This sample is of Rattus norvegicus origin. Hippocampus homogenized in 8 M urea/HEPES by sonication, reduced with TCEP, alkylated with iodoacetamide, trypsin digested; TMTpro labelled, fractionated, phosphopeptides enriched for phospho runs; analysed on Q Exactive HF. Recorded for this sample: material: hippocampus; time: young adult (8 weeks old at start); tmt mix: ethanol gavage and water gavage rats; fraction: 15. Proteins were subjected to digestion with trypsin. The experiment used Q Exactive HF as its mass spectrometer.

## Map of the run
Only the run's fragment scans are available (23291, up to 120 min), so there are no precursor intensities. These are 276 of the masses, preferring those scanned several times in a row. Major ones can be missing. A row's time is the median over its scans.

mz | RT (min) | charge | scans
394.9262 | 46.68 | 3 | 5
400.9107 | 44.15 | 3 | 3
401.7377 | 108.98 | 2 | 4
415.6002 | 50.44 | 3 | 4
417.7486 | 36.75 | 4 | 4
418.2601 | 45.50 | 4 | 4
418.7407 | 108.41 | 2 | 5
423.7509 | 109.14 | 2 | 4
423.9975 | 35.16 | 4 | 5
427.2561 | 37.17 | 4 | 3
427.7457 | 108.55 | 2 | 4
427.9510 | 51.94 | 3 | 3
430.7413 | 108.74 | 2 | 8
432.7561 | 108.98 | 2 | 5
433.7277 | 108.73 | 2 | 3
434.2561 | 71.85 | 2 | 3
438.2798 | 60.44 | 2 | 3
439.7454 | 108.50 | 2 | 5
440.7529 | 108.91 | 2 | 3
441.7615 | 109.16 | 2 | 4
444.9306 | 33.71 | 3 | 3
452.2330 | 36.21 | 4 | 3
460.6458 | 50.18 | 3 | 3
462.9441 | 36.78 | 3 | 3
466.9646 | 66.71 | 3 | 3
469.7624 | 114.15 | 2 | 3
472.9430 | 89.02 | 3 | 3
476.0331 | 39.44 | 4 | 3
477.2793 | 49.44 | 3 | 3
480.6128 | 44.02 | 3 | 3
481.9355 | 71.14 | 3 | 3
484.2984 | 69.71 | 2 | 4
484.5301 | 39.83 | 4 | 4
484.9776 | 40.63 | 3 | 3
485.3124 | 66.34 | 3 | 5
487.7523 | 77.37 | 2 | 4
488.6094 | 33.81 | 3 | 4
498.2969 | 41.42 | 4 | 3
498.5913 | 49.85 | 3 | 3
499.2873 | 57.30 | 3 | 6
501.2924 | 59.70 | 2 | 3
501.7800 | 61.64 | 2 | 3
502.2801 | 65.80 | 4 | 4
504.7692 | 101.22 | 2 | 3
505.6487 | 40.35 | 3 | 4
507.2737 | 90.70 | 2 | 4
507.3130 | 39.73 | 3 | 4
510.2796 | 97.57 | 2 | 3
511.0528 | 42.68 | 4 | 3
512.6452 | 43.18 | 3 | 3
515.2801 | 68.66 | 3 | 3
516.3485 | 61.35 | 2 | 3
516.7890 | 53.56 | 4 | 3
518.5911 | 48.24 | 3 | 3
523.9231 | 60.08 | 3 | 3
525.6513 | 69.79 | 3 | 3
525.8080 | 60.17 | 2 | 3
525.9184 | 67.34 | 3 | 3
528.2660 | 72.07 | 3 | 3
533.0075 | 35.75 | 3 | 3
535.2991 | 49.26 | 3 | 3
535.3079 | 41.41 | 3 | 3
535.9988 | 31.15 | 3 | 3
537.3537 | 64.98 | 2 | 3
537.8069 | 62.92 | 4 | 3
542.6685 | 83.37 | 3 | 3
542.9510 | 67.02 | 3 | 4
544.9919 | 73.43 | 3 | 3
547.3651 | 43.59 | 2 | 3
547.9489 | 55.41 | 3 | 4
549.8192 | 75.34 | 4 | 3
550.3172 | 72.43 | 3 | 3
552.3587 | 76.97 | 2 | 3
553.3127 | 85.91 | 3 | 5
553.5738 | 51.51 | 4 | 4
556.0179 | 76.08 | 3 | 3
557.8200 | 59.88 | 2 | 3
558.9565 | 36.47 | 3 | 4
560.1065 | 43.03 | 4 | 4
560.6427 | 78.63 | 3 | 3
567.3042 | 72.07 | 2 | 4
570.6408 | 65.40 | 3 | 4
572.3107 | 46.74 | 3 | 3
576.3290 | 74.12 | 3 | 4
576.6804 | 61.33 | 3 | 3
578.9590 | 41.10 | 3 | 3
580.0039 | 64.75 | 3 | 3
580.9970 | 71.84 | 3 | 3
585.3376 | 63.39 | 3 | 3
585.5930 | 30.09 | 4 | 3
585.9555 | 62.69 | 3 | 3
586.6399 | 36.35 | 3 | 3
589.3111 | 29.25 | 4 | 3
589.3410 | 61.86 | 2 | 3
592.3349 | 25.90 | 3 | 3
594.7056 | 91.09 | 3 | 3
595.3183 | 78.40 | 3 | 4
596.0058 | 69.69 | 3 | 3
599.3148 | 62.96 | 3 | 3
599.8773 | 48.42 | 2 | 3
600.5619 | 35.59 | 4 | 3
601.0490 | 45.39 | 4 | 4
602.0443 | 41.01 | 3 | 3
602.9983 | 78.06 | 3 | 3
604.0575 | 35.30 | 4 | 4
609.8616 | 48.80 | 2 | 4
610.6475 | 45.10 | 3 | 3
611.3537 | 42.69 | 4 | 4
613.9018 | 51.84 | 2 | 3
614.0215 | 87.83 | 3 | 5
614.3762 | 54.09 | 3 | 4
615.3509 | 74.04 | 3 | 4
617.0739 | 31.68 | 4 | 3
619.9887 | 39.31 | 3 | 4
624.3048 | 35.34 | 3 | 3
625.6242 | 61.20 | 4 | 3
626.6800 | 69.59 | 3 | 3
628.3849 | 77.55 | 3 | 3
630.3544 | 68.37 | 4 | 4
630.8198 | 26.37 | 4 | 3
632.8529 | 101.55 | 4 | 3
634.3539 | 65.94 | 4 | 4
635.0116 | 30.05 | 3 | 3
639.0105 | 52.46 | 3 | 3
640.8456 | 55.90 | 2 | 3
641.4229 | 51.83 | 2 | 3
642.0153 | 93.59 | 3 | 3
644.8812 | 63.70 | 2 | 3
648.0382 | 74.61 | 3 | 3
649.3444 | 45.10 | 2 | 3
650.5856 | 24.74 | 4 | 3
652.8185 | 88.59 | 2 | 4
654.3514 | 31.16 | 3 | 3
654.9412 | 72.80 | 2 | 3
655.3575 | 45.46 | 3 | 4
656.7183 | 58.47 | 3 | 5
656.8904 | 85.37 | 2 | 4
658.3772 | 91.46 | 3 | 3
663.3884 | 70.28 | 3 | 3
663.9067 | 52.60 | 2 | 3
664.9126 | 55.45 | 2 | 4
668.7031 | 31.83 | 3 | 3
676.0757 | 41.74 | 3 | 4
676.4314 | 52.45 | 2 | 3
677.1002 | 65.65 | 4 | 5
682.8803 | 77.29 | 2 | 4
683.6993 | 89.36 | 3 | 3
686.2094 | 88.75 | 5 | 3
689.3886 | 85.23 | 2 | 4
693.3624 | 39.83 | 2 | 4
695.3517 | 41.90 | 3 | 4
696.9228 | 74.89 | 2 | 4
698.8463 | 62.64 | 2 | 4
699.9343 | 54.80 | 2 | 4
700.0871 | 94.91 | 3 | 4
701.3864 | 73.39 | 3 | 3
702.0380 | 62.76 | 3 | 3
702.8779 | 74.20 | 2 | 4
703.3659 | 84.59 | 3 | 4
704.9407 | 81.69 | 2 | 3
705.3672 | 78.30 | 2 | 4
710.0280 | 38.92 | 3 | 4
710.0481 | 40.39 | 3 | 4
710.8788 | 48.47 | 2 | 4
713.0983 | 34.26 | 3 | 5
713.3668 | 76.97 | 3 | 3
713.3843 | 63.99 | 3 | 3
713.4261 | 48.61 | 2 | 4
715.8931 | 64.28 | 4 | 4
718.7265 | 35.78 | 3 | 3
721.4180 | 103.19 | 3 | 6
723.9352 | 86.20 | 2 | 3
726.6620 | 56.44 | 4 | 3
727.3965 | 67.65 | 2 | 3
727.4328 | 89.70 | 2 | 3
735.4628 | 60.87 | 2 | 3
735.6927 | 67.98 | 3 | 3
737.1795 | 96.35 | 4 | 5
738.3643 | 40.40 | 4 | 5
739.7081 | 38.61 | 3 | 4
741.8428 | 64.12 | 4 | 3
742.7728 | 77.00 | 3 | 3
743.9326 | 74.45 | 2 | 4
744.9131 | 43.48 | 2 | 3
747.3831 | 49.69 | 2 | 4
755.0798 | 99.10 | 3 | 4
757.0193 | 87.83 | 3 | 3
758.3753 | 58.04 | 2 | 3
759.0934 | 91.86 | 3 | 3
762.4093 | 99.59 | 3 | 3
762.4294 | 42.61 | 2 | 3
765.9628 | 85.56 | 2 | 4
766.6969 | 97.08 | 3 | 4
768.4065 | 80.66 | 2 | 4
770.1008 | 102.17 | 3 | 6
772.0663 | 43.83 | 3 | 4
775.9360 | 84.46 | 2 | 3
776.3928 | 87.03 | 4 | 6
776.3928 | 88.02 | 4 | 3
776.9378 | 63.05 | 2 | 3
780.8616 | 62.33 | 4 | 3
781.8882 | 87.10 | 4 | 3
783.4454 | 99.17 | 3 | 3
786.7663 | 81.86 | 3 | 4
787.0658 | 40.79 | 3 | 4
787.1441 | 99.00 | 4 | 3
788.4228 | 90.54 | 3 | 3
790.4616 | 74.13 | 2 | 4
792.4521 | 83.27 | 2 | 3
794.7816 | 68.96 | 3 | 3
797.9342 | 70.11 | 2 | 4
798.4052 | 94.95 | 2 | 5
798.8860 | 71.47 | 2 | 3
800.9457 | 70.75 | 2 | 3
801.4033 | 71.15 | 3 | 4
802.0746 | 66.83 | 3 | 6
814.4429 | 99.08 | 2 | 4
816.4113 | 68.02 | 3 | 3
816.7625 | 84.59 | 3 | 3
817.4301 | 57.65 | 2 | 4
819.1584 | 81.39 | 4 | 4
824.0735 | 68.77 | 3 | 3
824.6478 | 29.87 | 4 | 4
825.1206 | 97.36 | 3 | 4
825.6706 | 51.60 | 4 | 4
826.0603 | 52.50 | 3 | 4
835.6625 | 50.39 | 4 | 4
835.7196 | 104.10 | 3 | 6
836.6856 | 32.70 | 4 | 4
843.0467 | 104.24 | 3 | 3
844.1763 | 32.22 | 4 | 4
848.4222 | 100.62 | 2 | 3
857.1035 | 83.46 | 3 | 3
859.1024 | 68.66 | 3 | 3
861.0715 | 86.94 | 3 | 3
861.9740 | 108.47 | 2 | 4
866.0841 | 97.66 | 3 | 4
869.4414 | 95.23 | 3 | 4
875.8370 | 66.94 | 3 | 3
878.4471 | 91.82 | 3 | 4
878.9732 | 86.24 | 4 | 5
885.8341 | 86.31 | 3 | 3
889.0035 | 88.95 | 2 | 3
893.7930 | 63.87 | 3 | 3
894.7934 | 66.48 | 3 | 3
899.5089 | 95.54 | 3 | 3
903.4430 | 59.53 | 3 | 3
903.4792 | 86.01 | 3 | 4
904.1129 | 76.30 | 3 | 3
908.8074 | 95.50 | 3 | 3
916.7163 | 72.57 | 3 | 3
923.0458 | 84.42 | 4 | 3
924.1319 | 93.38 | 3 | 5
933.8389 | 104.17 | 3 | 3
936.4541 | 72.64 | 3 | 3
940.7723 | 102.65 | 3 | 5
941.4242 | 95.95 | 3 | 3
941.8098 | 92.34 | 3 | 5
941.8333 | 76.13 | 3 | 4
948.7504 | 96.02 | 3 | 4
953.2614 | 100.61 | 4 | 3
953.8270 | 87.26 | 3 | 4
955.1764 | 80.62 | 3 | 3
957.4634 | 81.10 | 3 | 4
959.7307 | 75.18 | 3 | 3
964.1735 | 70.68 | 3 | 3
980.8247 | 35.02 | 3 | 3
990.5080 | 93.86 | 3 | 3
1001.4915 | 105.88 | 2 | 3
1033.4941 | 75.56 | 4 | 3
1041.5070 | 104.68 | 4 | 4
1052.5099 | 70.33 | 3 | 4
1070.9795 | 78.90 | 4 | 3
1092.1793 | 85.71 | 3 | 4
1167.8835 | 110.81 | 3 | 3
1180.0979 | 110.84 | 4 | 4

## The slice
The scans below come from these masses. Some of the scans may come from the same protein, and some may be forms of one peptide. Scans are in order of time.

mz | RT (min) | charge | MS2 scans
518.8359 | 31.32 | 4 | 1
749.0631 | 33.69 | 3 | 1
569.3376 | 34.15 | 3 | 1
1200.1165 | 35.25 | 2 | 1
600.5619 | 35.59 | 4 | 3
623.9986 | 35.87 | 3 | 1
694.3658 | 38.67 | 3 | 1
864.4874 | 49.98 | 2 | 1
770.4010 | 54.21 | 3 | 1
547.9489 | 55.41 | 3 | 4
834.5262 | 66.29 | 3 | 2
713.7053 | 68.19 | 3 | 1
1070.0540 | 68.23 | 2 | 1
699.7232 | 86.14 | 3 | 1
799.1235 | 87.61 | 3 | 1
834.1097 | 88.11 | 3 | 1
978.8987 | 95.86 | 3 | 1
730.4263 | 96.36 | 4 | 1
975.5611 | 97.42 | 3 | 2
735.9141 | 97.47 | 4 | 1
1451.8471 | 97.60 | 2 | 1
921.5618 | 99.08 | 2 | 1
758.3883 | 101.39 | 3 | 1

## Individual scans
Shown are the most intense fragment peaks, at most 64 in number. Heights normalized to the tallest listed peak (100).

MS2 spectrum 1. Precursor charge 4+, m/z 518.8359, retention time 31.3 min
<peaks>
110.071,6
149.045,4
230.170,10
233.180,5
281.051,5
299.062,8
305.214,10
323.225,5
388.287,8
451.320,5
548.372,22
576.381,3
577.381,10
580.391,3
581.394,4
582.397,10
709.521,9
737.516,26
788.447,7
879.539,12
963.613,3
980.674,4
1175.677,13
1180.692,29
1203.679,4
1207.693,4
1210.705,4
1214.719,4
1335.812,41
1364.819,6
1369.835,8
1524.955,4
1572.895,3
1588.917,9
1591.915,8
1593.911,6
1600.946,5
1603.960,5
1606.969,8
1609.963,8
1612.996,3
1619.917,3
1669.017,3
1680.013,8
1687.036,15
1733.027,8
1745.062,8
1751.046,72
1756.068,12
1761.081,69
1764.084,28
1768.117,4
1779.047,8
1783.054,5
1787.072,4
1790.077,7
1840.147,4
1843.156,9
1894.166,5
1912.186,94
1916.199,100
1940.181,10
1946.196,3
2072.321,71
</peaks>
Leading candidate: [TMTpro]-K[TMTpro]PEEK[TMTpro]PK[TMTpro]
Estimated probability: 90%
Annotation:
- cleaved tag, 305.214
- y1, 451.320
- y2, 548.372
- a1, 709.521
- b1, 737.516
- b3, 963.613
- y3, 980.674
- y6, 1335.812
- b5, 1524.955
- precursor, 2072.321

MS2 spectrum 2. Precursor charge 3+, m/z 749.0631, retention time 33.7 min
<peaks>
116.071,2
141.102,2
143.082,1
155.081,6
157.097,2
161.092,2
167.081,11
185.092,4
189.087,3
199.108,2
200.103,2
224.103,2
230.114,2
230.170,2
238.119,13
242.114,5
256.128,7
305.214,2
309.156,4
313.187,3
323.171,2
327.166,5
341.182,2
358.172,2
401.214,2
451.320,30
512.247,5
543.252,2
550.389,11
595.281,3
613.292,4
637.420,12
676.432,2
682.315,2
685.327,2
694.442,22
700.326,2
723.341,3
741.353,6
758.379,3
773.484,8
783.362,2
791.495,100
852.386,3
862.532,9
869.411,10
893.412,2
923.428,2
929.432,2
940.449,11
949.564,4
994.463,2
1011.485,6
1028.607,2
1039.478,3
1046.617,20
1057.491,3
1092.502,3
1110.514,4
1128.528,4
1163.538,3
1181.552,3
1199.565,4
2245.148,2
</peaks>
Leading candidate: STPTQGQTQQAAPSAPGSVK[TMTpro]
Estimated probability: 99%
Annotation:
- int. AA, 143.082
- int. PG, 155.081
- int. PS-CO, 157.097
- a2, 161.092
- int. PS-H2O, 167.081
- int. PS, 185.092
- b2, 189.087
- int. TP, 199.108
- int. QA, 200.103
- int. PGS-H2O, 224.103
- int. TQ, 230.114
- int. APS-H2O, 238.119
- int. PGS, 242.114
- int. APS, 256.128
- cleaved tag, 305.214
- int. PTQ-H2O, 309.156
- int. PTQ, 327.166
- int. PGSV, 341.182
- int. QTQ, 358.172
- y1, 451.320
- int. PTQGQ, 512.247
- y2, 550.389
- int. PTQGQT, 613.292
- y3, 637.420
- y4-H2O, 676.432
- b7-H2O, 682.315
- y4, 694.442
- b7, 700.326
- y5-H2O, 773.484
- b8-H2O, 783.362
- y5, 791.495
- y6, 862.532
- b9, 929.432
- y7, 949.564
- y8-H2O, 1028.607
- b10-H2O, 1039.478
- y8, 1046.617
- b10, 1057.491
- b11-H2O, 1110.514
- b11, 1128.528
- b12-H2O, 1181.552
- b12, 1199.565

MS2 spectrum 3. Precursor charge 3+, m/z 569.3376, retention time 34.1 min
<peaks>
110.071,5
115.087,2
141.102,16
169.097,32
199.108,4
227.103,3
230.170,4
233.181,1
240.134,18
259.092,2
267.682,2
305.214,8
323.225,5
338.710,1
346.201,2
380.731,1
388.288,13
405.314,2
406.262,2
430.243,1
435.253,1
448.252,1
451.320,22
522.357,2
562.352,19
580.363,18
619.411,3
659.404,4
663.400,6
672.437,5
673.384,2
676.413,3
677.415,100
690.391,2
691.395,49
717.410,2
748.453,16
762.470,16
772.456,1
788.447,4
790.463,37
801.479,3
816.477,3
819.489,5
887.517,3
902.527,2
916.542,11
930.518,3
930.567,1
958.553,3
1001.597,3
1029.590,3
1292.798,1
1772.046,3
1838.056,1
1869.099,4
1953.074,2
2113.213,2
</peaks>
Leading candidate: K[TMTpro]EEVPAAPEK[TMTpro]
Estimated probability: 95%
Annotation:
- int. PA-CO, 141.102
- int. PA, 169.097
- int. PE-CO, 199.108
- int. PE, 227.103
- int. PAA, 240.134
- int. EE, 259.092
- cleaved tag, 305.214
- b3^2, 346.201
- a1, 405.314
- b5-H2O^2, 435.253
- y1, 451.320
- b2, 562.352
- y2, 580.363
- y3-H2O, 659.404
- a3, 663.400
- b3-H2O, 673.384
- y3, 677.415
- b3, 691.395
- y4, 748.453
- a4, 762.470
- b4-H2O, 772.456
- b4, 790.463
- y5-H2O, 801.479
- y5, 819.489
- b5, 887.517
- y6, 916.542
- b6, 958.553
- a7, 1001.597
- b7, 1029.590

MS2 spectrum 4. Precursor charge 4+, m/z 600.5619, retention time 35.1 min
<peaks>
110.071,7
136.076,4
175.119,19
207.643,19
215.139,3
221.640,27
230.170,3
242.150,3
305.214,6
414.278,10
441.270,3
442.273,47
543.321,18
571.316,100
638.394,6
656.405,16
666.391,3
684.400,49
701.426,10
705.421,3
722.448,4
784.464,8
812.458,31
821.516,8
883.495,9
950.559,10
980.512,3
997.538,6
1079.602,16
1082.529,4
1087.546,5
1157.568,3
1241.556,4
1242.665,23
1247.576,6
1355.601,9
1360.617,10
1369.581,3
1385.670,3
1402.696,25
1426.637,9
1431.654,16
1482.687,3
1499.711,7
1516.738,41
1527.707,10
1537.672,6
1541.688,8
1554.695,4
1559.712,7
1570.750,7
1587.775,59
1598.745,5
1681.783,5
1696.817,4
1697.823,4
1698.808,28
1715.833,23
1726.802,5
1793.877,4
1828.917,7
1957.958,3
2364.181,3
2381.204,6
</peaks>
Leading candidate: [TMTpro]-HELQANC[Carbamidomethyl]YEEVK[TMTpro]DR
Estimated probability: 99%
Annotation:
- imm(H), 110.071
- imm(Y), 136.076
- y1, 175.119
- b1^2, 221.640
- int. LQ, 242.150
- cleaved tag, 305.214
- a1, 414.278
- b1, 442.273
- a2, 543.321
- b2, 571.316
- a3, 656.405
- b3-H2O, 666.391
- b3, 684.400
- y3-NH3, 705.421
- y3, 722.448
- a4, 784.464
- b4, 812.458
- y4, 821.516
- b5, 883.495
- y5, 950.559
- b6-NH3, 980.512
- b6, 997.538
- y6, 1079.602
- b7, 1157.568
- y7, 1242.665
- y8-NH3, 1385.670
- y8, 1402.696
- b9-H2O, 1431.654
- y9-NH3, 1499.711
- y9, 1516.738
- y10-NH3, 1570.750
- y10, 1587.775
- y11-H2O, 1697.823
- y11-NH3, 1698.808
- y11, 1715.833
- y12, 1828.917
- y13, 1957.958

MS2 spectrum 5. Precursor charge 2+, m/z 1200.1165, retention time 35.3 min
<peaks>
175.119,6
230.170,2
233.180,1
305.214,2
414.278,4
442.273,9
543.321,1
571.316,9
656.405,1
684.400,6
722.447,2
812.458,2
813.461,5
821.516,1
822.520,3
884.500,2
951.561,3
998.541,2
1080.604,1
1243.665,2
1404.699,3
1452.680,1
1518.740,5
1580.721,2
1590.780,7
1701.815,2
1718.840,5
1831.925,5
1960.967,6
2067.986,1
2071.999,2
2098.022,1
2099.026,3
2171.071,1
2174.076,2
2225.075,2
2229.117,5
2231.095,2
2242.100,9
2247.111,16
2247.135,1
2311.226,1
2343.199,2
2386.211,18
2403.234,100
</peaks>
The same neutral mass as scan 4, at another charge and at about the same time. Recurring here: that scan's b1, b2, b3, b4, y1, y3 and y4.
Leading candidate: [TMTpro]-HELQANC[Carbamidomethyl]YEEVK[TMTpro]DR
Estimated probability: 99%
Annotation:
- y1, 175.119
- cleaved tag, 305.214
- a1, 414.278
- b1, 442.273
- a2, 543.321
- b2, 571.316
- a3, 656.405
- b3, 684.400
- y3, 722.447
- b4, 812.458
- y4, 821.516

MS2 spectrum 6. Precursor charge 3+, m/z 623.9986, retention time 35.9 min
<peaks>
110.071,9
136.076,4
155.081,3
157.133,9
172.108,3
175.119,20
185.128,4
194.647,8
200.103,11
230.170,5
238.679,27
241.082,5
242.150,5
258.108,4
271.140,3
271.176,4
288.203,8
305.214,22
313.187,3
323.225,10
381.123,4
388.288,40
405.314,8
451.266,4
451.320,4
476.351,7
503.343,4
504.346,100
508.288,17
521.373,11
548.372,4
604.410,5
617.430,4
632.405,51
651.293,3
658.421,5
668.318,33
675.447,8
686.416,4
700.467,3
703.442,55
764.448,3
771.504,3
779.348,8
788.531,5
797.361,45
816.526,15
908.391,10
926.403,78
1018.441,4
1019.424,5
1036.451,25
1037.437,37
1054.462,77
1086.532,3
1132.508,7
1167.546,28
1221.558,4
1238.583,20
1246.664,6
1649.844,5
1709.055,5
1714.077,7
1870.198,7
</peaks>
Leading candidate: K[TMTpro]AQALQEEC[Carbamidomethyl]GYLR
Estimated probability: 98%
Annotation:
- imm(Y), 136.076
- int. AL-CO, 157.133
- int. AQ-CO, 172.108
- y1, 175.119
- int. AL, 185.128
- int. AQ, 200.103
- int. LQ, 242.150
- int. QE, 258.108
- int. AQA, 271.140
- y2-NH3, 271.176
- y2, 288.203
- cleaved tag, 305.214
- int. QAL, 313.187
- int. C[Carbamidomethyl]GY, 381.123
- a1, 405.314
- y3, 451.266
- a2, 476.351
- b2, 504.346
- y4, 508.288
- a3, 604.410
- b3, 632.405
- y5-NH3, 651.293
- y5, 668.318
- a4, 675.447
- b4-NH3, 686.416
- b4, 703.442
- y6-H2O, 779.348
- a5, 788.531
- y6, 797.361
- b5, 816.526
- y7-H2O, 908.391
- y7, 926.403
- y8-H2O, 1036.451
- y8-NH3, 1037.437
- y8, 1054.462
- y9, 1167.546
- y10-NH3, 1221.558
- y10, 1238.583

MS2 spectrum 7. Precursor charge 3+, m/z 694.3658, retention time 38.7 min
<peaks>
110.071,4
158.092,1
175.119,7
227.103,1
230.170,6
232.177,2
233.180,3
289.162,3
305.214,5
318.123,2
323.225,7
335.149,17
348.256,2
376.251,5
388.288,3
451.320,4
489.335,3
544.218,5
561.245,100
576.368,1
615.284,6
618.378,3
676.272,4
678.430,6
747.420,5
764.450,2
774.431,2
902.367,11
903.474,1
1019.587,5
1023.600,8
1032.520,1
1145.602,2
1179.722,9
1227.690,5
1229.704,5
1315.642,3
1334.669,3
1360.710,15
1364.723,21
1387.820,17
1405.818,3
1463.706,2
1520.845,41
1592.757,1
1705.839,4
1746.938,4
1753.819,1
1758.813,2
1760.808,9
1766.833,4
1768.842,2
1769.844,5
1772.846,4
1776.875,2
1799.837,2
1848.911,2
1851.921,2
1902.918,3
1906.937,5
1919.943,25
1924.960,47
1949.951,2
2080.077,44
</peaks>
Leading candidate: [TMTpro]-ALEEK[TMTpro]PEDPEC[Carbamidomethyl]R
Estimated probability: 99%
Annotation:
- y1-NH3, 158.092
- y1, 175.119
- int. PE, 227.103
- cleaved tag, 305.214
- y2-NH3, 318.123
- y2, 335.149
- a1, 348.256
- b1, 376.251
- b2, 489.335
- y4-NH3, 544.218
- y4, 561.245
- b3, 618.378
- y5, 676.272
- b4, 747.420
- int. K[TMTpro]PED, 774.431
- y7, 902.367
- b5, 1179.722
- y8, 1334.669
- b7, 1405.818
- y9, 1463.706
- b8, 1520.845
- y10, 1592.757
- y11, 1705.839
- b10, 1746.938

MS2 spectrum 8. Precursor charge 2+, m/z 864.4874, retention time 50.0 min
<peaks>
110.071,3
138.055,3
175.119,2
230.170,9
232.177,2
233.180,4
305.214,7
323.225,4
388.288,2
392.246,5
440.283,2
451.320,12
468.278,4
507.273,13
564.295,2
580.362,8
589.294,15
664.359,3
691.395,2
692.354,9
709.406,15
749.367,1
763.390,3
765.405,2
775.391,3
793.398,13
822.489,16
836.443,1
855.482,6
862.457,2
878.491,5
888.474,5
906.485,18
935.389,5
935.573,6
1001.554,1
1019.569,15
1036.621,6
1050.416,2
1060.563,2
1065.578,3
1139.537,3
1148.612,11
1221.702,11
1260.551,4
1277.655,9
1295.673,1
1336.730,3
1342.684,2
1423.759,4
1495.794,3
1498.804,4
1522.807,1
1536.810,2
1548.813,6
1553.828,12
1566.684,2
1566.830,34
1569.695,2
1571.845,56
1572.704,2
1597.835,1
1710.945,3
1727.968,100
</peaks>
Leading candidate: [TMTpro]-SN[Deamidated]GQTIIEEK[TMTpro]
Estimated probability: 99%
Annotation:
- cleaved tag, 305.214
- b1, 392.246
- y1, 451.320
- b2, 507.273
- b3, 564.295
- y2, 580.362
- a4, 664.359
- y3-H2O, 691.395
- b4, 692.354
- y3, 709.406
- a5, 765.405
- b5-H2O, 775.391
- b5, 793.398
- y4, 822.489
- precursor-H2O^2, 855.482
- a6, 878.491
- b6-H2O, 888.474
- b6, 906.485
- y5, 935.573
- b7-H2O, 1001.554
- b7, 1019.569
- y6, 1036.621
- b8, 1148.612
- y8, 1221.702
- b9, 1277.655
- y9, 1336.730
- precursor, 1727.968

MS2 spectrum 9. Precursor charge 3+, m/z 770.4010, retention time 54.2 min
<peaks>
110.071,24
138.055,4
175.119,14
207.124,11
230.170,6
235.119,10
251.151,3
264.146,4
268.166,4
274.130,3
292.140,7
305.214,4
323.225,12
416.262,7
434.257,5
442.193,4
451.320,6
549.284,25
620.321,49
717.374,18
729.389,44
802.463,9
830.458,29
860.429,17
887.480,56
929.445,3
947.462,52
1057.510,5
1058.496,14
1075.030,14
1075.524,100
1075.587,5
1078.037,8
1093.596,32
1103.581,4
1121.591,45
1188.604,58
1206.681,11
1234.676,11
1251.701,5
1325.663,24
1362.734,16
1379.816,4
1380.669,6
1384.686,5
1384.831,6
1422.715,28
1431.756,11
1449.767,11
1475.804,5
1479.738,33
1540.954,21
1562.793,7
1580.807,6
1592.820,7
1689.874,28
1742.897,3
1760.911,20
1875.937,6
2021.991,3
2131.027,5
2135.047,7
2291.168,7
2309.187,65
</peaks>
Leading candidate: [TMTpro]-EDAPIGPHLQSMPSEQIR
Estimated probability: 99%
Annotation:
- imm(H), 110.071
- y1, 175.119
- int. PH-CO, 207.124
- int. PH, 235.119
- int. HL, 251.151
- int. PIG, 268.166
- int. GPH, 292.140
- cleaved tag, 305.214
- y3, 416.262
- b1, 434.257
- int. PSEQ, 442.193
- b2, 549.284
- b3, 620.321
- b4, 717.374
- y6, 729.389
- a5, 802.463
- b5, 830.458
- y7, 860.429
- b6, 887.480
- y8-H2O, 929.445
- y8, 947.462
- y9-H2O, 1057.510
- y9-NH3, 1058.496
- y9, 1075.524
- a8, 1093.596
- b8-H2O, 1103.581
- b8, 1121.591
- y10, 1188.604
- a9, 1206.681
- b9, 1234.676
- y11, 1325.663
- b10, 1362.734
- y12, 1422.715
- b11-H2O, 1431.756
- b11, 1449.767
- y13, 1479.738
- b12-H2O, 1562.793
- b12, 1580.807
- y14, 1592.820
- y15, 1689.874
- y16-H2O, 1742.897
- y16, 1760.911
- y17, 1875.937
- b16, 2021.991
- precursor, 2309.187

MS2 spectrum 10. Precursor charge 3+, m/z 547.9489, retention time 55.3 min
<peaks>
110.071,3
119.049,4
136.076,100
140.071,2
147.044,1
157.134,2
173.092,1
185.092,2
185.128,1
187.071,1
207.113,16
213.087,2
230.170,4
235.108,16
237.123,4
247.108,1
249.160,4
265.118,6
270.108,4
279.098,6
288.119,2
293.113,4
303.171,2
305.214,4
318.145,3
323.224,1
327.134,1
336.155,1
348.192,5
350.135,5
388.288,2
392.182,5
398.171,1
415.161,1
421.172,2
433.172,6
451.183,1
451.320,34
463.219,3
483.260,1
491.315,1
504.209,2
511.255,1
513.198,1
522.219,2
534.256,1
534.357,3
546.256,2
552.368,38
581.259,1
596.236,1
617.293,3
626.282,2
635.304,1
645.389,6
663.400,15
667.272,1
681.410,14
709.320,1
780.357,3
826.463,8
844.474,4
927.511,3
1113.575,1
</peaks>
Leading candidate: YALYDATYETK[TMTpro]
Estimated probability: 99%
Annotation:
- imm(Y), 136.076
- int. AL-CO, 157.134
- int. AT, 173.092
- int. AL, 185.128
- int. DA, 187.071
- a2, 207.113
- b2, 235.108
- int. TY-CO, 237.123
- int. TY-H2O, 247.108
- int. TY, 265.118
- int. DAT-H2O, 270.108
- int. YD, 279.098
- int. DAT, 288.119
- int. YE, 293.113
- cleaved tag, 305.214
- int. ATY-H2O, 318.145
- int. ATY, 336.155
- b3, 348.192
- int. YDA, 350.135
- int. LYD, 392.182
- int. YDAT, 451.183
- y1, 451.320
- int. ALYD, 463.219
- a4, 483.260
- b4, 511.255
- y2-H2O, 534.357
- y2, 552.368
- b5, 626.282
- y3-H2O, 663.400
- y3, 681.410
- b7-H2O, 780.357
- y4-H2O, 826.463
- y4, 844.474
- y5-H2O, 927.511
- y7-H2O, 1113.575

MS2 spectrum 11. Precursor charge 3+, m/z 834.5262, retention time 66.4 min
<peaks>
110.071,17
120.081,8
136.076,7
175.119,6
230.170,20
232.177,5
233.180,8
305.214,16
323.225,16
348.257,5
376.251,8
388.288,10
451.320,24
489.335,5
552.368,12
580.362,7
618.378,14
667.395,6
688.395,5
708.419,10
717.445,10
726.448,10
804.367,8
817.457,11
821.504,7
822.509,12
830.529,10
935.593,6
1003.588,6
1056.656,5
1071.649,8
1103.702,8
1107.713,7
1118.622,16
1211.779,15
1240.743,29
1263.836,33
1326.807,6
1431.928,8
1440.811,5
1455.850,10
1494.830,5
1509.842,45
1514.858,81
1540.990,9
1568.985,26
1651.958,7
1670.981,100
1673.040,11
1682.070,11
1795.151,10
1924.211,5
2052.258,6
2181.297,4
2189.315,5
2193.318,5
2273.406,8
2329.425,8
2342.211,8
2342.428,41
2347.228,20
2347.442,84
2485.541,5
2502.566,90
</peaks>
Leading candidate: [TMTpro]-ALEVIK[TMTpro]PAHILQEK[TMTpro]
Estimated probability: 90%
Annotation:
- imm(H), 110.071
- cleaved tag, 305.214
- a1, 348.257
- b1, 376.251
- y1, 451.320
- b2, 489.335
- y2, 580.362
- b3, 618.378
- y3, 708.419
- b4, 717.445
- y4, 821.504
- b5, 830.529
- y6, 1071.649

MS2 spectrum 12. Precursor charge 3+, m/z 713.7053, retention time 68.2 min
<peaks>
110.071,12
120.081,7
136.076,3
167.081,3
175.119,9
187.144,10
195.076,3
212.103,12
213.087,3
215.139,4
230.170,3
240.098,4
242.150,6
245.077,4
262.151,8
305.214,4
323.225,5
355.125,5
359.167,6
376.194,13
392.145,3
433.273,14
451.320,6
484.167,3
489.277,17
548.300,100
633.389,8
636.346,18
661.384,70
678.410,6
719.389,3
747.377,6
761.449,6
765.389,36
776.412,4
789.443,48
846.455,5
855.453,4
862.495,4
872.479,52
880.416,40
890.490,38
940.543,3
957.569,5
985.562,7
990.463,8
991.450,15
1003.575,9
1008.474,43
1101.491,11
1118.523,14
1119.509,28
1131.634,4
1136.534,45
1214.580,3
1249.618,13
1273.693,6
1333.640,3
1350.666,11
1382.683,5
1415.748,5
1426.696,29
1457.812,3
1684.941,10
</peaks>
Leading candidate: [TMTpro]-QDLQTLQQDEFLNSR
Estimated probability: 99%
Annotation:
- imm(F), 120.081
- y1, 175.119
- int. TL-CO, 187.144
- int. TL, 215.139
- int. LQ, 242.150
- int. DE, 245.077
- y2, 262.151
- cleaved tag, 305.214
- y3-NH3, 359.167
- y3, 376.194
- int. DEF, 392.145
- b1, 433.273
- y4, 489.277
- b2, 548.300
- a3, 633.389
- y5, 636.346
- b3, 661.384
- y6-H2O, 747.377
- a4, 761.449
- y6, 765.389
- b4, 789.443
- a5, 862.495
- b5-H2O, 872.479
- y7, 880.416
- b5, 890.490
- b6-H2O, 985.562
- y8-H2O, 990.463
- y8-NH3, 991.450
- b6, 1003.575
- y8, 1008.474
- y9-H2O, 1118.523
- y9-NH3, 1119.509
- b7, 1131.634
- y9, 1136.534
- y10, 1249.618
- y11-NH3, 1333.640
- y11, 1350.666

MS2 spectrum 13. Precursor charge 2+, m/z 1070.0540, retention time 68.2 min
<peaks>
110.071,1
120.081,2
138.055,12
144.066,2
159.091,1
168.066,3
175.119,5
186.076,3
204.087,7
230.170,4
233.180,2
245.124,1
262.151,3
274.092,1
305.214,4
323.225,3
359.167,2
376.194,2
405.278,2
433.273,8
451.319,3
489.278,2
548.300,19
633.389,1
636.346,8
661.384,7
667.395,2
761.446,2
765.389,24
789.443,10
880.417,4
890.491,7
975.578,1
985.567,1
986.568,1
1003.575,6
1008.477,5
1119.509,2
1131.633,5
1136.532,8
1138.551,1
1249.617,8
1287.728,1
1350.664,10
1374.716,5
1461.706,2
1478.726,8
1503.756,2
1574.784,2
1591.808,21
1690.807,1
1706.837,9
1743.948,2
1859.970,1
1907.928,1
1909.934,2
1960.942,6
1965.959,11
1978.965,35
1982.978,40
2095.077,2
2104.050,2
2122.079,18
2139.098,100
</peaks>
The same neutral mass as scan 12, in a different charge state and at about the same time. Recurring here: that scan's y4, y5, y6, y7, y8, y9, y10 and y11.
Leading candidate: [TMTpro]-QDLQTLQQDEFLNSR
Estimated probability: 99%
Annotation:
- imm(F), 120.081
- y1, 175.119
- y2-NH3, 245.124
- y2, 262.151
- cleaved tag, 305.214
- y3-NH3, 359.167
- y3, 376.194
- a1, 405.278
- b1, 433.273
- y4, 489.278
- b2, 548.300
- a3, 633.389
- y5, 636.346
- b3, 661.384
- a4, 761.446
- y6, 765.389
- b4, 789.443
- y7, 880.417
- b5, 890.491
- a6, 975.578
- b6-H2O, 985.567
- b6-H2O 13C, 986.568
- b6, 1003.575
- y8, 1008.477
- y9-NH3, 1119.509
- b7, 1131.633
- y9, 1136.532
- y10, 1249.617
- y11, 1350.664
- b9, 1374.716
- y12-NH3, 1461.706
- y12, 1478.726
- b10, 1503.756
- y13-NH3, 1574.784
- y13, 1591.808
- y14, 1706.837
- precursor, 2139.098

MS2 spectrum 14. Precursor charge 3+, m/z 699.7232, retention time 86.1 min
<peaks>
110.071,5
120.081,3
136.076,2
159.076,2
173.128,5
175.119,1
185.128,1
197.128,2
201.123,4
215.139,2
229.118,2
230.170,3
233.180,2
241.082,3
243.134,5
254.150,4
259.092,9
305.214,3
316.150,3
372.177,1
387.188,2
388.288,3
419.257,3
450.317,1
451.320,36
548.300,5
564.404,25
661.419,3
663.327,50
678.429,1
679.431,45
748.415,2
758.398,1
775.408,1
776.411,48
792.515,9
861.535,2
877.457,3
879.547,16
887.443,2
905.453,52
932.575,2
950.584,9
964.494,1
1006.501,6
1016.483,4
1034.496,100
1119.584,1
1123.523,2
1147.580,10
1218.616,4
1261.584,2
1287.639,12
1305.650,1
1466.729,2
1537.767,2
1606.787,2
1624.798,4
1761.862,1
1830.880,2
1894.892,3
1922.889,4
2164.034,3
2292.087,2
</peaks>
Leading candidate: [TMTpro]-NEDLEEIASIDLK[TMTpro]
Estimated probability: 99%
Annotation:
- int. AS, 159.076
- int. SI-CO, 173.128
- int. IA, 185.128
- int. SI, 201.123
- int. LE-CO, 215.139
- int. DL, 229.118
- int. EE-H2O, 241.082
- int. LE, 243.134
- int. EE, 259.092
- cleaved tag, 305.214
- int. SID, 316.150
- int. LEE, 372.177
- int. ASID, 387.188
- b1, 419.257
- y1, 451.320
- b2, 548.300
- y2, 564.404
- y3-H2O, 661.419
- b3, 663.327
- y3, 679.431
- a4, 748.415
- b4-H2O, 758.398
- b4, 776.411
- y4, 792.515
- y5-H2O, 861.535
- a5, 877.457
- y5, 879.547
- b5-H2O, 887.443
- b5, 905.453
- y6-H2O, 932.575
- y6, 950.584
- a6, 1006.501
- b6-H2O, 1016.483
- b6, 1034.496
- a7, 1119.584
- b7, 1147.580
- b8, 1218.616
- b9-H2O, 1287.639
- b9, 1305.650

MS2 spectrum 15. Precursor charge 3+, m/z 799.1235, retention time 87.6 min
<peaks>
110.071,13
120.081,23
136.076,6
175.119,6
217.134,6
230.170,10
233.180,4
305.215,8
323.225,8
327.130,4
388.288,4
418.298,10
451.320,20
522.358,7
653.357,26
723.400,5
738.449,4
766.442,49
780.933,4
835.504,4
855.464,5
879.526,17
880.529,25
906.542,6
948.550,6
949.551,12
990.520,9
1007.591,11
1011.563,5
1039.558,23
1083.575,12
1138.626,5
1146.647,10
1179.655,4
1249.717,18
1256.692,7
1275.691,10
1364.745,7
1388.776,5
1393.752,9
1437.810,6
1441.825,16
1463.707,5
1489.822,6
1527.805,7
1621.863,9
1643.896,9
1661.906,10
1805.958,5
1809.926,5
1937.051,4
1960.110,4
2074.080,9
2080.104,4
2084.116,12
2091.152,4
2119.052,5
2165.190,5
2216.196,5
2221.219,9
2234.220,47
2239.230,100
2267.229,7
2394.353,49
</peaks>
Leading candidate: [TMTpro]-MK[TMTpro]YDEITATYLLLGR
Estimated probability: 99%
Annotation:
- imm(Y), 136.076
- y1, 175.119
- cleaved tag, 305.215
- b8^2, 780.933
- y7, 835.504
- y8, 906.542
- y9, 1007.591
- b4, 1146.647
- y11, 1249.717
- b5, 1275.691
- y12, 1364.745
- b6, 1388.776
- b7, 1489.822
- y13, 1527.805
- b9-H2O, 1643.896
- b9, 1661.906
- y14, 1960.110

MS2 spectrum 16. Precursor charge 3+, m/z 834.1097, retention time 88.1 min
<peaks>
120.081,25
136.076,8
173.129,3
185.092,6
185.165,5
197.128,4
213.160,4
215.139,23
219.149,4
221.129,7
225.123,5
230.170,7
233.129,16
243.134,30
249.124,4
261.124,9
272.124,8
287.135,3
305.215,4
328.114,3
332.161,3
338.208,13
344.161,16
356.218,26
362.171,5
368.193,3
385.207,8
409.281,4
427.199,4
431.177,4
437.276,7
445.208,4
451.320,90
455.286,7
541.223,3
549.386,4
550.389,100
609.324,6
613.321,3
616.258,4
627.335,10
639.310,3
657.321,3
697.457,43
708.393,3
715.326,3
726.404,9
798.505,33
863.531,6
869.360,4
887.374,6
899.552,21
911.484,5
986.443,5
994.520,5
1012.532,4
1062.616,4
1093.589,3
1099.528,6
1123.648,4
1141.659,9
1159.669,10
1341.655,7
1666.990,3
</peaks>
Leading candidate: EILVGDVGQTVDDPYTTFVK[TMTpro]
Estimated probability: 99%
Annotation:
- imm(F), 120.081
- imm(Y), 136.076
- int. LV-CO, 185.165
- int. LV, 213.160
- a2, 215.139
- int. TF-CO, 221.129
- b2-H2O, 225.123
- int. PY-CO, 233.129
- b2, 243.134
- int. TF, 249.124
- int. PY, 261.124
- int. VGD, 272.124
- int. GQT, 287.135
- cleaved tag, 305.215
- int. DDP, 328.114
- b3-H2O, 338.208
- int. PYT-H2O, 344.161
- b3, 356.218
- int. PYT, 362.171
- int. LVGD, 385.207
- int. TVDD, 431.177
- b4-H2O, 437.276
- y1, 451.320
- b4, 455.286
- y2, 550.389
- b6-H2O, 609.324
- b6, 627.335
- y3, 697.457
- b7-H2O, 708.393
- b7, 726.404
- y4, 798.505
- y5, 899.552
- b9, 911.484
- b10-H2O, 994.520
- b10, 1012.532
- y6, 1062.616
- b11-H2O, 1093.589
- y7-H2O, 1141.659
- y7, 1159.669
- b13, 1341.655

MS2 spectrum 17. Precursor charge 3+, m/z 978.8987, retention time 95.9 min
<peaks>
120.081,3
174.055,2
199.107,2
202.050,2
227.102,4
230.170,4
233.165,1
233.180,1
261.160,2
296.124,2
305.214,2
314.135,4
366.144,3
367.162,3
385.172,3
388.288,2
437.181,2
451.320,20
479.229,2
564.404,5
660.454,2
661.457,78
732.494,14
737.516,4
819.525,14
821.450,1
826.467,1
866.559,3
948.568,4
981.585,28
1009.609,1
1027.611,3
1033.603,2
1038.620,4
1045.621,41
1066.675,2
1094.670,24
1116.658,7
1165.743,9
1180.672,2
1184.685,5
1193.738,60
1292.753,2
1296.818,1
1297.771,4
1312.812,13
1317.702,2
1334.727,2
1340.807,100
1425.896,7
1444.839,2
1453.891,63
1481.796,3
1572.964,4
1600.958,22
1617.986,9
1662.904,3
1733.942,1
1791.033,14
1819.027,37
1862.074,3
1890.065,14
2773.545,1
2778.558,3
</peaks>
Leading candidate: [TMTpro]-K[TMTpro]EDLVFIFW[Dioxidation]APESAPLK[TMTpro]
Estimated probability: 90%
Annotation:
- imm(F), 120.081
- int. PE-CO, 199.107
- int. PE, 227.102
- int. FI-CO, 233.165
- int. FI, 261.160
- int. PES-H2O, 296.124
- cleaved tag, 305.214
- int. PES, 314.135
- int. FW[Dioxidation], 366.144
- int. APES, 385.172
- int. FW[Dioxidation]A, 437.181
- y1, 451.320
- int. IFW[Dioxidation], 479.229
- y2, 564.404
- y3, 661.457
- y4, 732.494
- b1, 737.516
- y5, 819.525
- b2, 866.559
- y6, 948.568
- b3, 981.585
- y7-H2O, 1027.611
- y7, 1045.621
- a4, 1066.675
- b4, 1094.670
- y8, 1116.658
- a5, 1165.743
- b5, 1193.738
- a6, 1312.812
- y9-NH3, 1317.702
- y9, 1334.727
- b6, 1340.807
- a7, 1425.896
- b7, 1453.891
- y10, 1481.796
- a8, 1572.964
- b8, 1600.958
- a9, 1791.033
- b9, 1819.027
- a10, 1862.074
- b10, 1890.065

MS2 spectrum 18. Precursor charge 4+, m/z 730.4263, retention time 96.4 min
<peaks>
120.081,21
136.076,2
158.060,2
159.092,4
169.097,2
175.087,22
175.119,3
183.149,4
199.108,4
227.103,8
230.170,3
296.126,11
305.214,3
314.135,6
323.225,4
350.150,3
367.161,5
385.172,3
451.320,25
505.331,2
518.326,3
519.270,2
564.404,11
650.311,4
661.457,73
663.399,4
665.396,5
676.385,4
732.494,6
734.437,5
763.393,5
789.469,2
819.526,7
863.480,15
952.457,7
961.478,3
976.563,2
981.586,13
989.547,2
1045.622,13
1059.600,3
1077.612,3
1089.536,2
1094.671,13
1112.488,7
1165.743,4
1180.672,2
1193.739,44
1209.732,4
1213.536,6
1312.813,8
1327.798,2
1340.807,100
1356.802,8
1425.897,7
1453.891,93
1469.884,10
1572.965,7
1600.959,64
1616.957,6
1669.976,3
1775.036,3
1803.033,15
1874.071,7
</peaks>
Against scan 17, the neutral mass is about 16.00 Da lighter. The peaks in common include scan 17's b7, b8, y1, y2, y3, y4, y5 and y7. Shifted by that mass: scan 17's b9 to 1803.033, b10 to 1874.071.
Leading candidate: [TMTpro]-K[TMTpro]EDLVFIFW[Oxidation]APESAPLK[TMTpro]
Estimated probability: 75%
Other candidates: another sequence or form, 25%
Annotation:
- imm(F), 120.081
- imm(W), 159.092
- int. AP, 169.097
- int. PE-CO, 199.108
- int. PE, 227.103
- int. PES-H2O, 296.126
- cleaved tag, 305.214
- int. PES, 314.135
- int. FW[Oxidation], 350.150
- int. APES, 385.172
- y1, 451.320
- y2, 564.404
- y3, 661.457
- y4, 732.494
- y5, 819.526
- y12^2, 863.480
- b3, 981.586
- y7, 1045.622
- b4, 1094.671
- a5, 1165.743
- b5, 1193.739
- a6, 1312.813
- b6, 1340.807
- a7, 1425.897
- b7, 1453.891
- a8, 1572.965
- b8, 1600.959
- a9, 1775.036
- b9, 1803.033
- b10, 1874.071

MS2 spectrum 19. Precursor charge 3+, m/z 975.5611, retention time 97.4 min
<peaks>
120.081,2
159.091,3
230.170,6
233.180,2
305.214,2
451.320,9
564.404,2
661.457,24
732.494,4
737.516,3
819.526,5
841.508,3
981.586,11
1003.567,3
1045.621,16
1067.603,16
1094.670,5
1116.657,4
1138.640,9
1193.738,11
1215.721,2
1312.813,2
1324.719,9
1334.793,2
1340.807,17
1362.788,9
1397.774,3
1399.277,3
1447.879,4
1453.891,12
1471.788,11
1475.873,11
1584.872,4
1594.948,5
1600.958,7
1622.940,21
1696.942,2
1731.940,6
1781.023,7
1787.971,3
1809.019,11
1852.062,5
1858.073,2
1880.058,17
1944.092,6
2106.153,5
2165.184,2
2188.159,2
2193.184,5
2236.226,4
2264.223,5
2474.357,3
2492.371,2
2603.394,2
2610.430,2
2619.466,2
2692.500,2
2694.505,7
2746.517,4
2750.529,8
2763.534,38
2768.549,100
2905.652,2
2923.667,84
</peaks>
Against scan 17, the neutral mass is about 10.01 Da lighter. Shared peaks include scan 17's b6, b7, b8, y1, y2, y3, y4 and y5. Shifted by that mass: that scan's y9 to 1324.719, y10 to 1471.788.
Leading candidate: [TMTpro]-K[TMTpro]EDLVFIFWAPESAPLK[TMTpro], carrying a sodium ion in place of a proton (+21.982 Da) at an undetermined site
Estimated probability: 90%
Annotation:
- imm(F), 120.081
- imm(W), 159.091
- cleaved tag, 305.214
- y1, 451.320
- y2, 564.404
- y3, 661.457
- y4, 732.494
- b1, 737.516
- y5, 819.526
- b3, 981.586
- y7, 1067.603
- b4, 1094.670
- y8, 1138.640
- b5, 1193.738
- a6, 1312.813
- y9, 1324.719
- b6, 1340.807
- b7, 1453.891
- y10, 1471.788
- y11, 1584.872
- b8, 1600.958
- y12, 1731.940
- b10, 1858.073
- y14, 1944.092
- b12, 2106.153
- a13, 2165.184
- y16, 2188.159
- b13, 2193.184
- a14, 2236.226
- b14, 2264.223
- b16, 2474.357

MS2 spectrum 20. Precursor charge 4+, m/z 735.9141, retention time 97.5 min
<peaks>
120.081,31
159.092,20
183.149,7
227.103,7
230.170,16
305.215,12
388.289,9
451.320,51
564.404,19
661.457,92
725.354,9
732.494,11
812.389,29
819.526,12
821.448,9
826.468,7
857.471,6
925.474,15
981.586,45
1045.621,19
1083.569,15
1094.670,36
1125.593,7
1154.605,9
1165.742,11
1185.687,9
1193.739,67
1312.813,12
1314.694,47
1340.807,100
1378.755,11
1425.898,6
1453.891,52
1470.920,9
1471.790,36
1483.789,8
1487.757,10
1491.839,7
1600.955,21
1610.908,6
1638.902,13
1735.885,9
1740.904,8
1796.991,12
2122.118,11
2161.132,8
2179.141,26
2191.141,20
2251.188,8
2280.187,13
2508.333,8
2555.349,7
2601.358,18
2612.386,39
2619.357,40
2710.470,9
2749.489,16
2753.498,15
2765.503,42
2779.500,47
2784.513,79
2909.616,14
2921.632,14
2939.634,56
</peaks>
Compared with scan 17, this peptide measures about 5.95 Da heavier. The peaks in common include that scan's b6, b7, b8, y1, y2, y3, y4 and y5. Moved by the same mass: that scan's y10 to 1487.757.
Leading candidate: [TMTpro]-K[TMTpro]EDLVFIFWAPESAPLK[TMTpro] plus a calcium ion in place of two protons (+37.947 Da), site not determined
Estimated probability: 90%
Annotation:
- imm(F), 120.081
- imm(W), 159.092
- cleaved tag, 305.215
- y1, 451.320
- y2, 564.404
- y3, 661.457
- y4, 732.494
- y5, 819.526
- b3, 981.586
- y7, 1083.569
- b4, 1094.670
- y8, 1154.605
- a5, 1165.742
- b5, 1193.739
- a6, 1312.813
- b6, 1340.807
- a7, 1425.898
- b7, 1453.891
- y10, 1487.757
- b8, 1600.955
- b12, 2122.118
- b13-H2O, 2191.141
- b14, 2280.187

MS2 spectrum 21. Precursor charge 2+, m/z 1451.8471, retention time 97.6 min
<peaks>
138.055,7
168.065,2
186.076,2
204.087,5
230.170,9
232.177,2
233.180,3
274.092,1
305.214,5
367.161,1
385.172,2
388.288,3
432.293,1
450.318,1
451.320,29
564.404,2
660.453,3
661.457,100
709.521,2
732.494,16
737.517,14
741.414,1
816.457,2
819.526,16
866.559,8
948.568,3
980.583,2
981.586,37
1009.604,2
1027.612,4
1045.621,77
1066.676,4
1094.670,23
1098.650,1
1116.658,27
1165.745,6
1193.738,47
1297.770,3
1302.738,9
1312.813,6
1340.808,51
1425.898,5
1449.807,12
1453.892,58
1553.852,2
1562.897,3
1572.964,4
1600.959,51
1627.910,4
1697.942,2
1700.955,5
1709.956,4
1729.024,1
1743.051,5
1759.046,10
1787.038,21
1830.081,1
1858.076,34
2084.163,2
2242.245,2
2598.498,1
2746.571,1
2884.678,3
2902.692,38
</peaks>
Relative to scan 19, the neutral mass is about 21.98 Da lighter. Shared peaks include scan 19's b7, b8, b10, y1, y2, y3, y4 and y5. Moved by the same mass: scan 19's b12 to 2084.163, b14 to 2242.245, y7 to 1045.621, y8 to 1116.658, y9 to 1302.738.
Leading candidate: [TMTpro]-K[TMTpro]EDLVFIFWAPESAPLK[TMTpro]
Estimated probability: 99%
Annotation:
- cleaved tag, 305.214
- int. APES, 385.172
- y1, 451.320
- y2, 564.404
- y3, 661.457
- a1, 709.521
- y4, 732.494
- b1, 737.517
- y5, 819.526
- b2, 866.559
- y6, 948.568
- b3, 981.586
- y7-H2O, 1027.612
- y7, 1045.621
- a4, 1066.676
- b4, 1094.670
- y8-H2O, 1098.650
- y8, 1116.658
- a5, 1165.745
- b5, 1193.738
- y9, 1302.738
- a6, 1312.813
- b6, 1340.808
- a7, 1425.898
- y10, 1449.807
- b7, 1453.892
- y11, 1562.897
- a8, 1572.964
- b8, 1600.959
- y12, 1709.956
- a9, 1759.046
- b9, 1787.038
- a10, 1830.081
- b10, 1858.076
- b12, 2084.163
- b14, 2242.245
- precursor, 2902.692

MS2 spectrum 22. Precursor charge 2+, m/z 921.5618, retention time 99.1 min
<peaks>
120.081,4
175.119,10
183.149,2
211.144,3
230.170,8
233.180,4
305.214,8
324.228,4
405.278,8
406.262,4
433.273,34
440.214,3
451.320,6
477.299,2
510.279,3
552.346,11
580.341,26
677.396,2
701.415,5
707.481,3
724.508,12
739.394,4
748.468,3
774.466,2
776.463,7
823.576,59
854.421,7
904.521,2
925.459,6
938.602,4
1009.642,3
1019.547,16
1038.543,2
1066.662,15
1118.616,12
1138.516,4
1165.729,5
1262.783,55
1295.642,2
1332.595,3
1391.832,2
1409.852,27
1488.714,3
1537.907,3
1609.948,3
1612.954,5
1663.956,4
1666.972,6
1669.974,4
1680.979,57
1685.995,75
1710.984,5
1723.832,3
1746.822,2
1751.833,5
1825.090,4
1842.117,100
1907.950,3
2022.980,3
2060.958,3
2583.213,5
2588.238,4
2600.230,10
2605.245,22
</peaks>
Leading candidate: [TMTpro]-QFPVGADVPLLILR
Estimated probability: 99%
Annotation:
- imm(F), 120.081
- y1, 175.119
- int. PL-CO, 183.149
- int. PL, 211.144
- cleaved tag, 305.214
- int. PLL, 324.228
- a1, 405.278
- b1, 433.273
- int. PVGAD, 440.214
- a2, 552.346
- b2, 580.341
- b3, 677.396
- y6-NH3, 707.481
- y6, 724.508
- a4, 748.468
- b4, 776.463
- y7, 823.576
- b6, 904.521
- y8, 938.602
- y9, 1009.642
- b7, 1019.547
- y10, 1066.662
- b8, 1118.616
- y11, 1165.729
- y12, 1262.783
- y13-H2O, 1391.832
- y13, 1409.852
- b12-NH3, 1537.907
- precursor, 1842.117

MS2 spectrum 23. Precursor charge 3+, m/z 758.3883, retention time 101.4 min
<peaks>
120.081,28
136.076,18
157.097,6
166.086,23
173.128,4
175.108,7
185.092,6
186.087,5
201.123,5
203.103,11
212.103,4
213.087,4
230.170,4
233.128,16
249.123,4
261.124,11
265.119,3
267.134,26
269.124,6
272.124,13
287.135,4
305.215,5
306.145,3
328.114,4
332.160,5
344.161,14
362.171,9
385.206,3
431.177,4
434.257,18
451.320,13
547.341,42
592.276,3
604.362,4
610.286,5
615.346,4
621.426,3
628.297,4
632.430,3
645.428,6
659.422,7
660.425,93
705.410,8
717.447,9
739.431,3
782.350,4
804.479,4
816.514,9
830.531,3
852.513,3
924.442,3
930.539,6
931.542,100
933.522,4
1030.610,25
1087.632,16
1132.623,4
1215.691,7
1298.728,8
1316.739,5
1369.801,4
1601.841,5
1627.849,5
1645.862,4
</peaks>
Leading candidate: [TMTpro]-EILVGDVGQTVDDPYTTF
Estimated probability: 98%
Annotation:
- imm(F), 120.081
- imm(Y), 136.076
- int. VG, 157.097
- y1, 166.086
- int. TV-CO, 173.128
- int. TT-CO, 175.108
- int. DP-CO, 185.092
- int. GQ, 186.087
- int. TV, 201.123
- int. TT, 203.103
- int. DP, 213.087
- int. PY-CO, 233.128
- y2-H2O, 249.123
- int. PY, 261.124
- int. YT, 265.119
- y2, 267.134
- int. GQT-H2O, 269.124
- int. VGD, 272.124
- int. GQT, 287.135
- cleaved tag, 305.215
- int. DDP, 328.114
- int. PYT-H2O, 344.161
- int. PYT, 362.171
- int. LVGD, 385.206
- int. TVDD, 431.177
- b1, 434.257
- b2, 547.341
- y5-H2O, 610.286
- y5, 628.297
- a3, 632.430
- b3, 660.425
- b5, 816.514
- b6, 931.542
- b7, 1030.610
- b8, 1087.632
- b9, 1215.691
- b10-H2O, 1298.728
- b10, 1316.739
- b13-H2O, 1627.849
- b13, 1645.862

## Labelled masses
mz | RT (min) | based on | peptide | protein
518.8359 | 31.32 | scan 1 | [TMTpro]-K[TMTpro]PEEK[TMTpro]PK[TMTpro] | Nefh
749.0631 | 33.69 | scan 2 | STPTQGQTQQAAPSAPGSVK[TMTpro] | Sdk2
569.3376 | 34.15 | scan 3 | K[TMTpro]EEVPAAPEK[TMTpro] | Nefh
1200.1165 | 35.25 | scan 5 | [TMTpro]-HELQANC[Carbamidomethyl]YEEVK[TMTpro]DR | Cfl1
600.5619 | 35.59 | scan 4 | [TMTpro]-HELQANC[Carbamidomethyl]YEEVK[TMTpro]DR | Cfl1
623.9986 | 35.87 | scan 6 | K[TMTpro]AQALQEEC[Carbamidomethyl]GYLR | Nefh
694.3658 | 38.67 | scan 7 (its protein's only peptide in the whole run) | [TMTpro]-ALEEK[TMTpro]PEDPEC[Carbamidomethyl]R | Ifit3 (rests on one peptide)
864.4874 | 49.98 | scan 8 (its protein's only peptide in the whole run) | [TMTpro]-SN[Deamidated]GQTIIEEK[TMTpro] | Arhgef6 (rests on one peptide)
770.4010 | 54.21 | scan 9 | [TMTpro]-EDAPIGPHLQSMPSEQIR | Eif3a
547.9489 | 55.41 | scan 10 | YALYDATYETK[TMTpro] | Cfl1
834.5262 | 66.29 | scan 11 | [TMTpro]-ALEVIK[TMTpro]PAHILQEK[TMTpro] | Eif3a
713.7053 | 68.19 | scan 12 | [TMTpro]-QDLQTLQQDEFLNSR | Aftph
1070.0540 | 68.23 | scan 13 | [TMTpro]-QDLQTLQQDEFLNSR | Aftph
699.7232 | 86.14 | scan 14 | [TMTpro]-NEDLEEIASIDLK[TMTpro] | Igbp1
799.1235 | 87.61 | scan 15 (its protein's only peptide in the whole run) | [TMTpro]-MK[TMTpro]YDEITATYLLLGR | Mark3 (rests on one peptide)
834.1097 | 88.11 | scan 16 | EILVGDVGQTVDDPYTTFVK[TMTpro] | Cfl1
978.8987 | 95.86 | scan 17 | [TMTpro]-K[TMTpro]EDLVFIFW[Dioxidation]APESAPLK[TMTpro] | Cfl1
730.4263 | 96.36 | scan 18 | [TMTpro]-K[TMTpro]EDLVFIFW[Oxidation]APESAPLK[TMTpro] (uncertain) | Cfl1, if the peptide is right
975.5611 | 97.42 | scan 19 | [TMTpro]-K[TMTpro]EDLVFIFWAPESAPLK[TMTpro] and a sodium ion in place of a proton (+21.982 Da), position not fixed by the fragments | Cfl1
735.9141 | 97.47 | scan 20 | [TMTpro]-K[TMTpro]EDLVFIFWAPESAPLK[TMTpro] with a calcium ion in place of two protons (+37.947 Da) (unlocalised) | Cfl1
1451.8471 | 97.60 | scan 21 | [TMTpro]-K[TMTpro]EDLVFIFWAPESAPLK[TMTpro] | Cfl1
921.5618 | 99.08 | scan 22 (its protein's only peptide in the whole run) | [TMTpro]-QFPVGADVPLLILR | Magi3 (rests on one peptide)
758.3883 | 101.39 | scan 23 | [TMTpro]-EILVGDVGQTVDDPYTTF | Cfl1

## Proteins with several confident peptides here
- Scans 1, 3 and 6: 3 peptides of Neurofilament heavy polypeptide (Nefh, P16884). These scans cover residues 215-227, 993-1002 and 1015-1021 of its 1072 residues.
- Scans 4, 5, 10, 16, 17, 19, 20, 21 and 23: 5 peptides of Cofilin-1 (Cfl1, P45592). These scans cover residues 54-73, 82-92, 96-112 and 133-146 of its 166 residues. Scan 18 may belong here too.
- Scans 9 and 11: 2 peptides of Eukaryotic translation initiation factor 3 subunit A (Eif3a, Q1JU68). These scans cover residues 503-520 and 533-546 of its 1354 residues.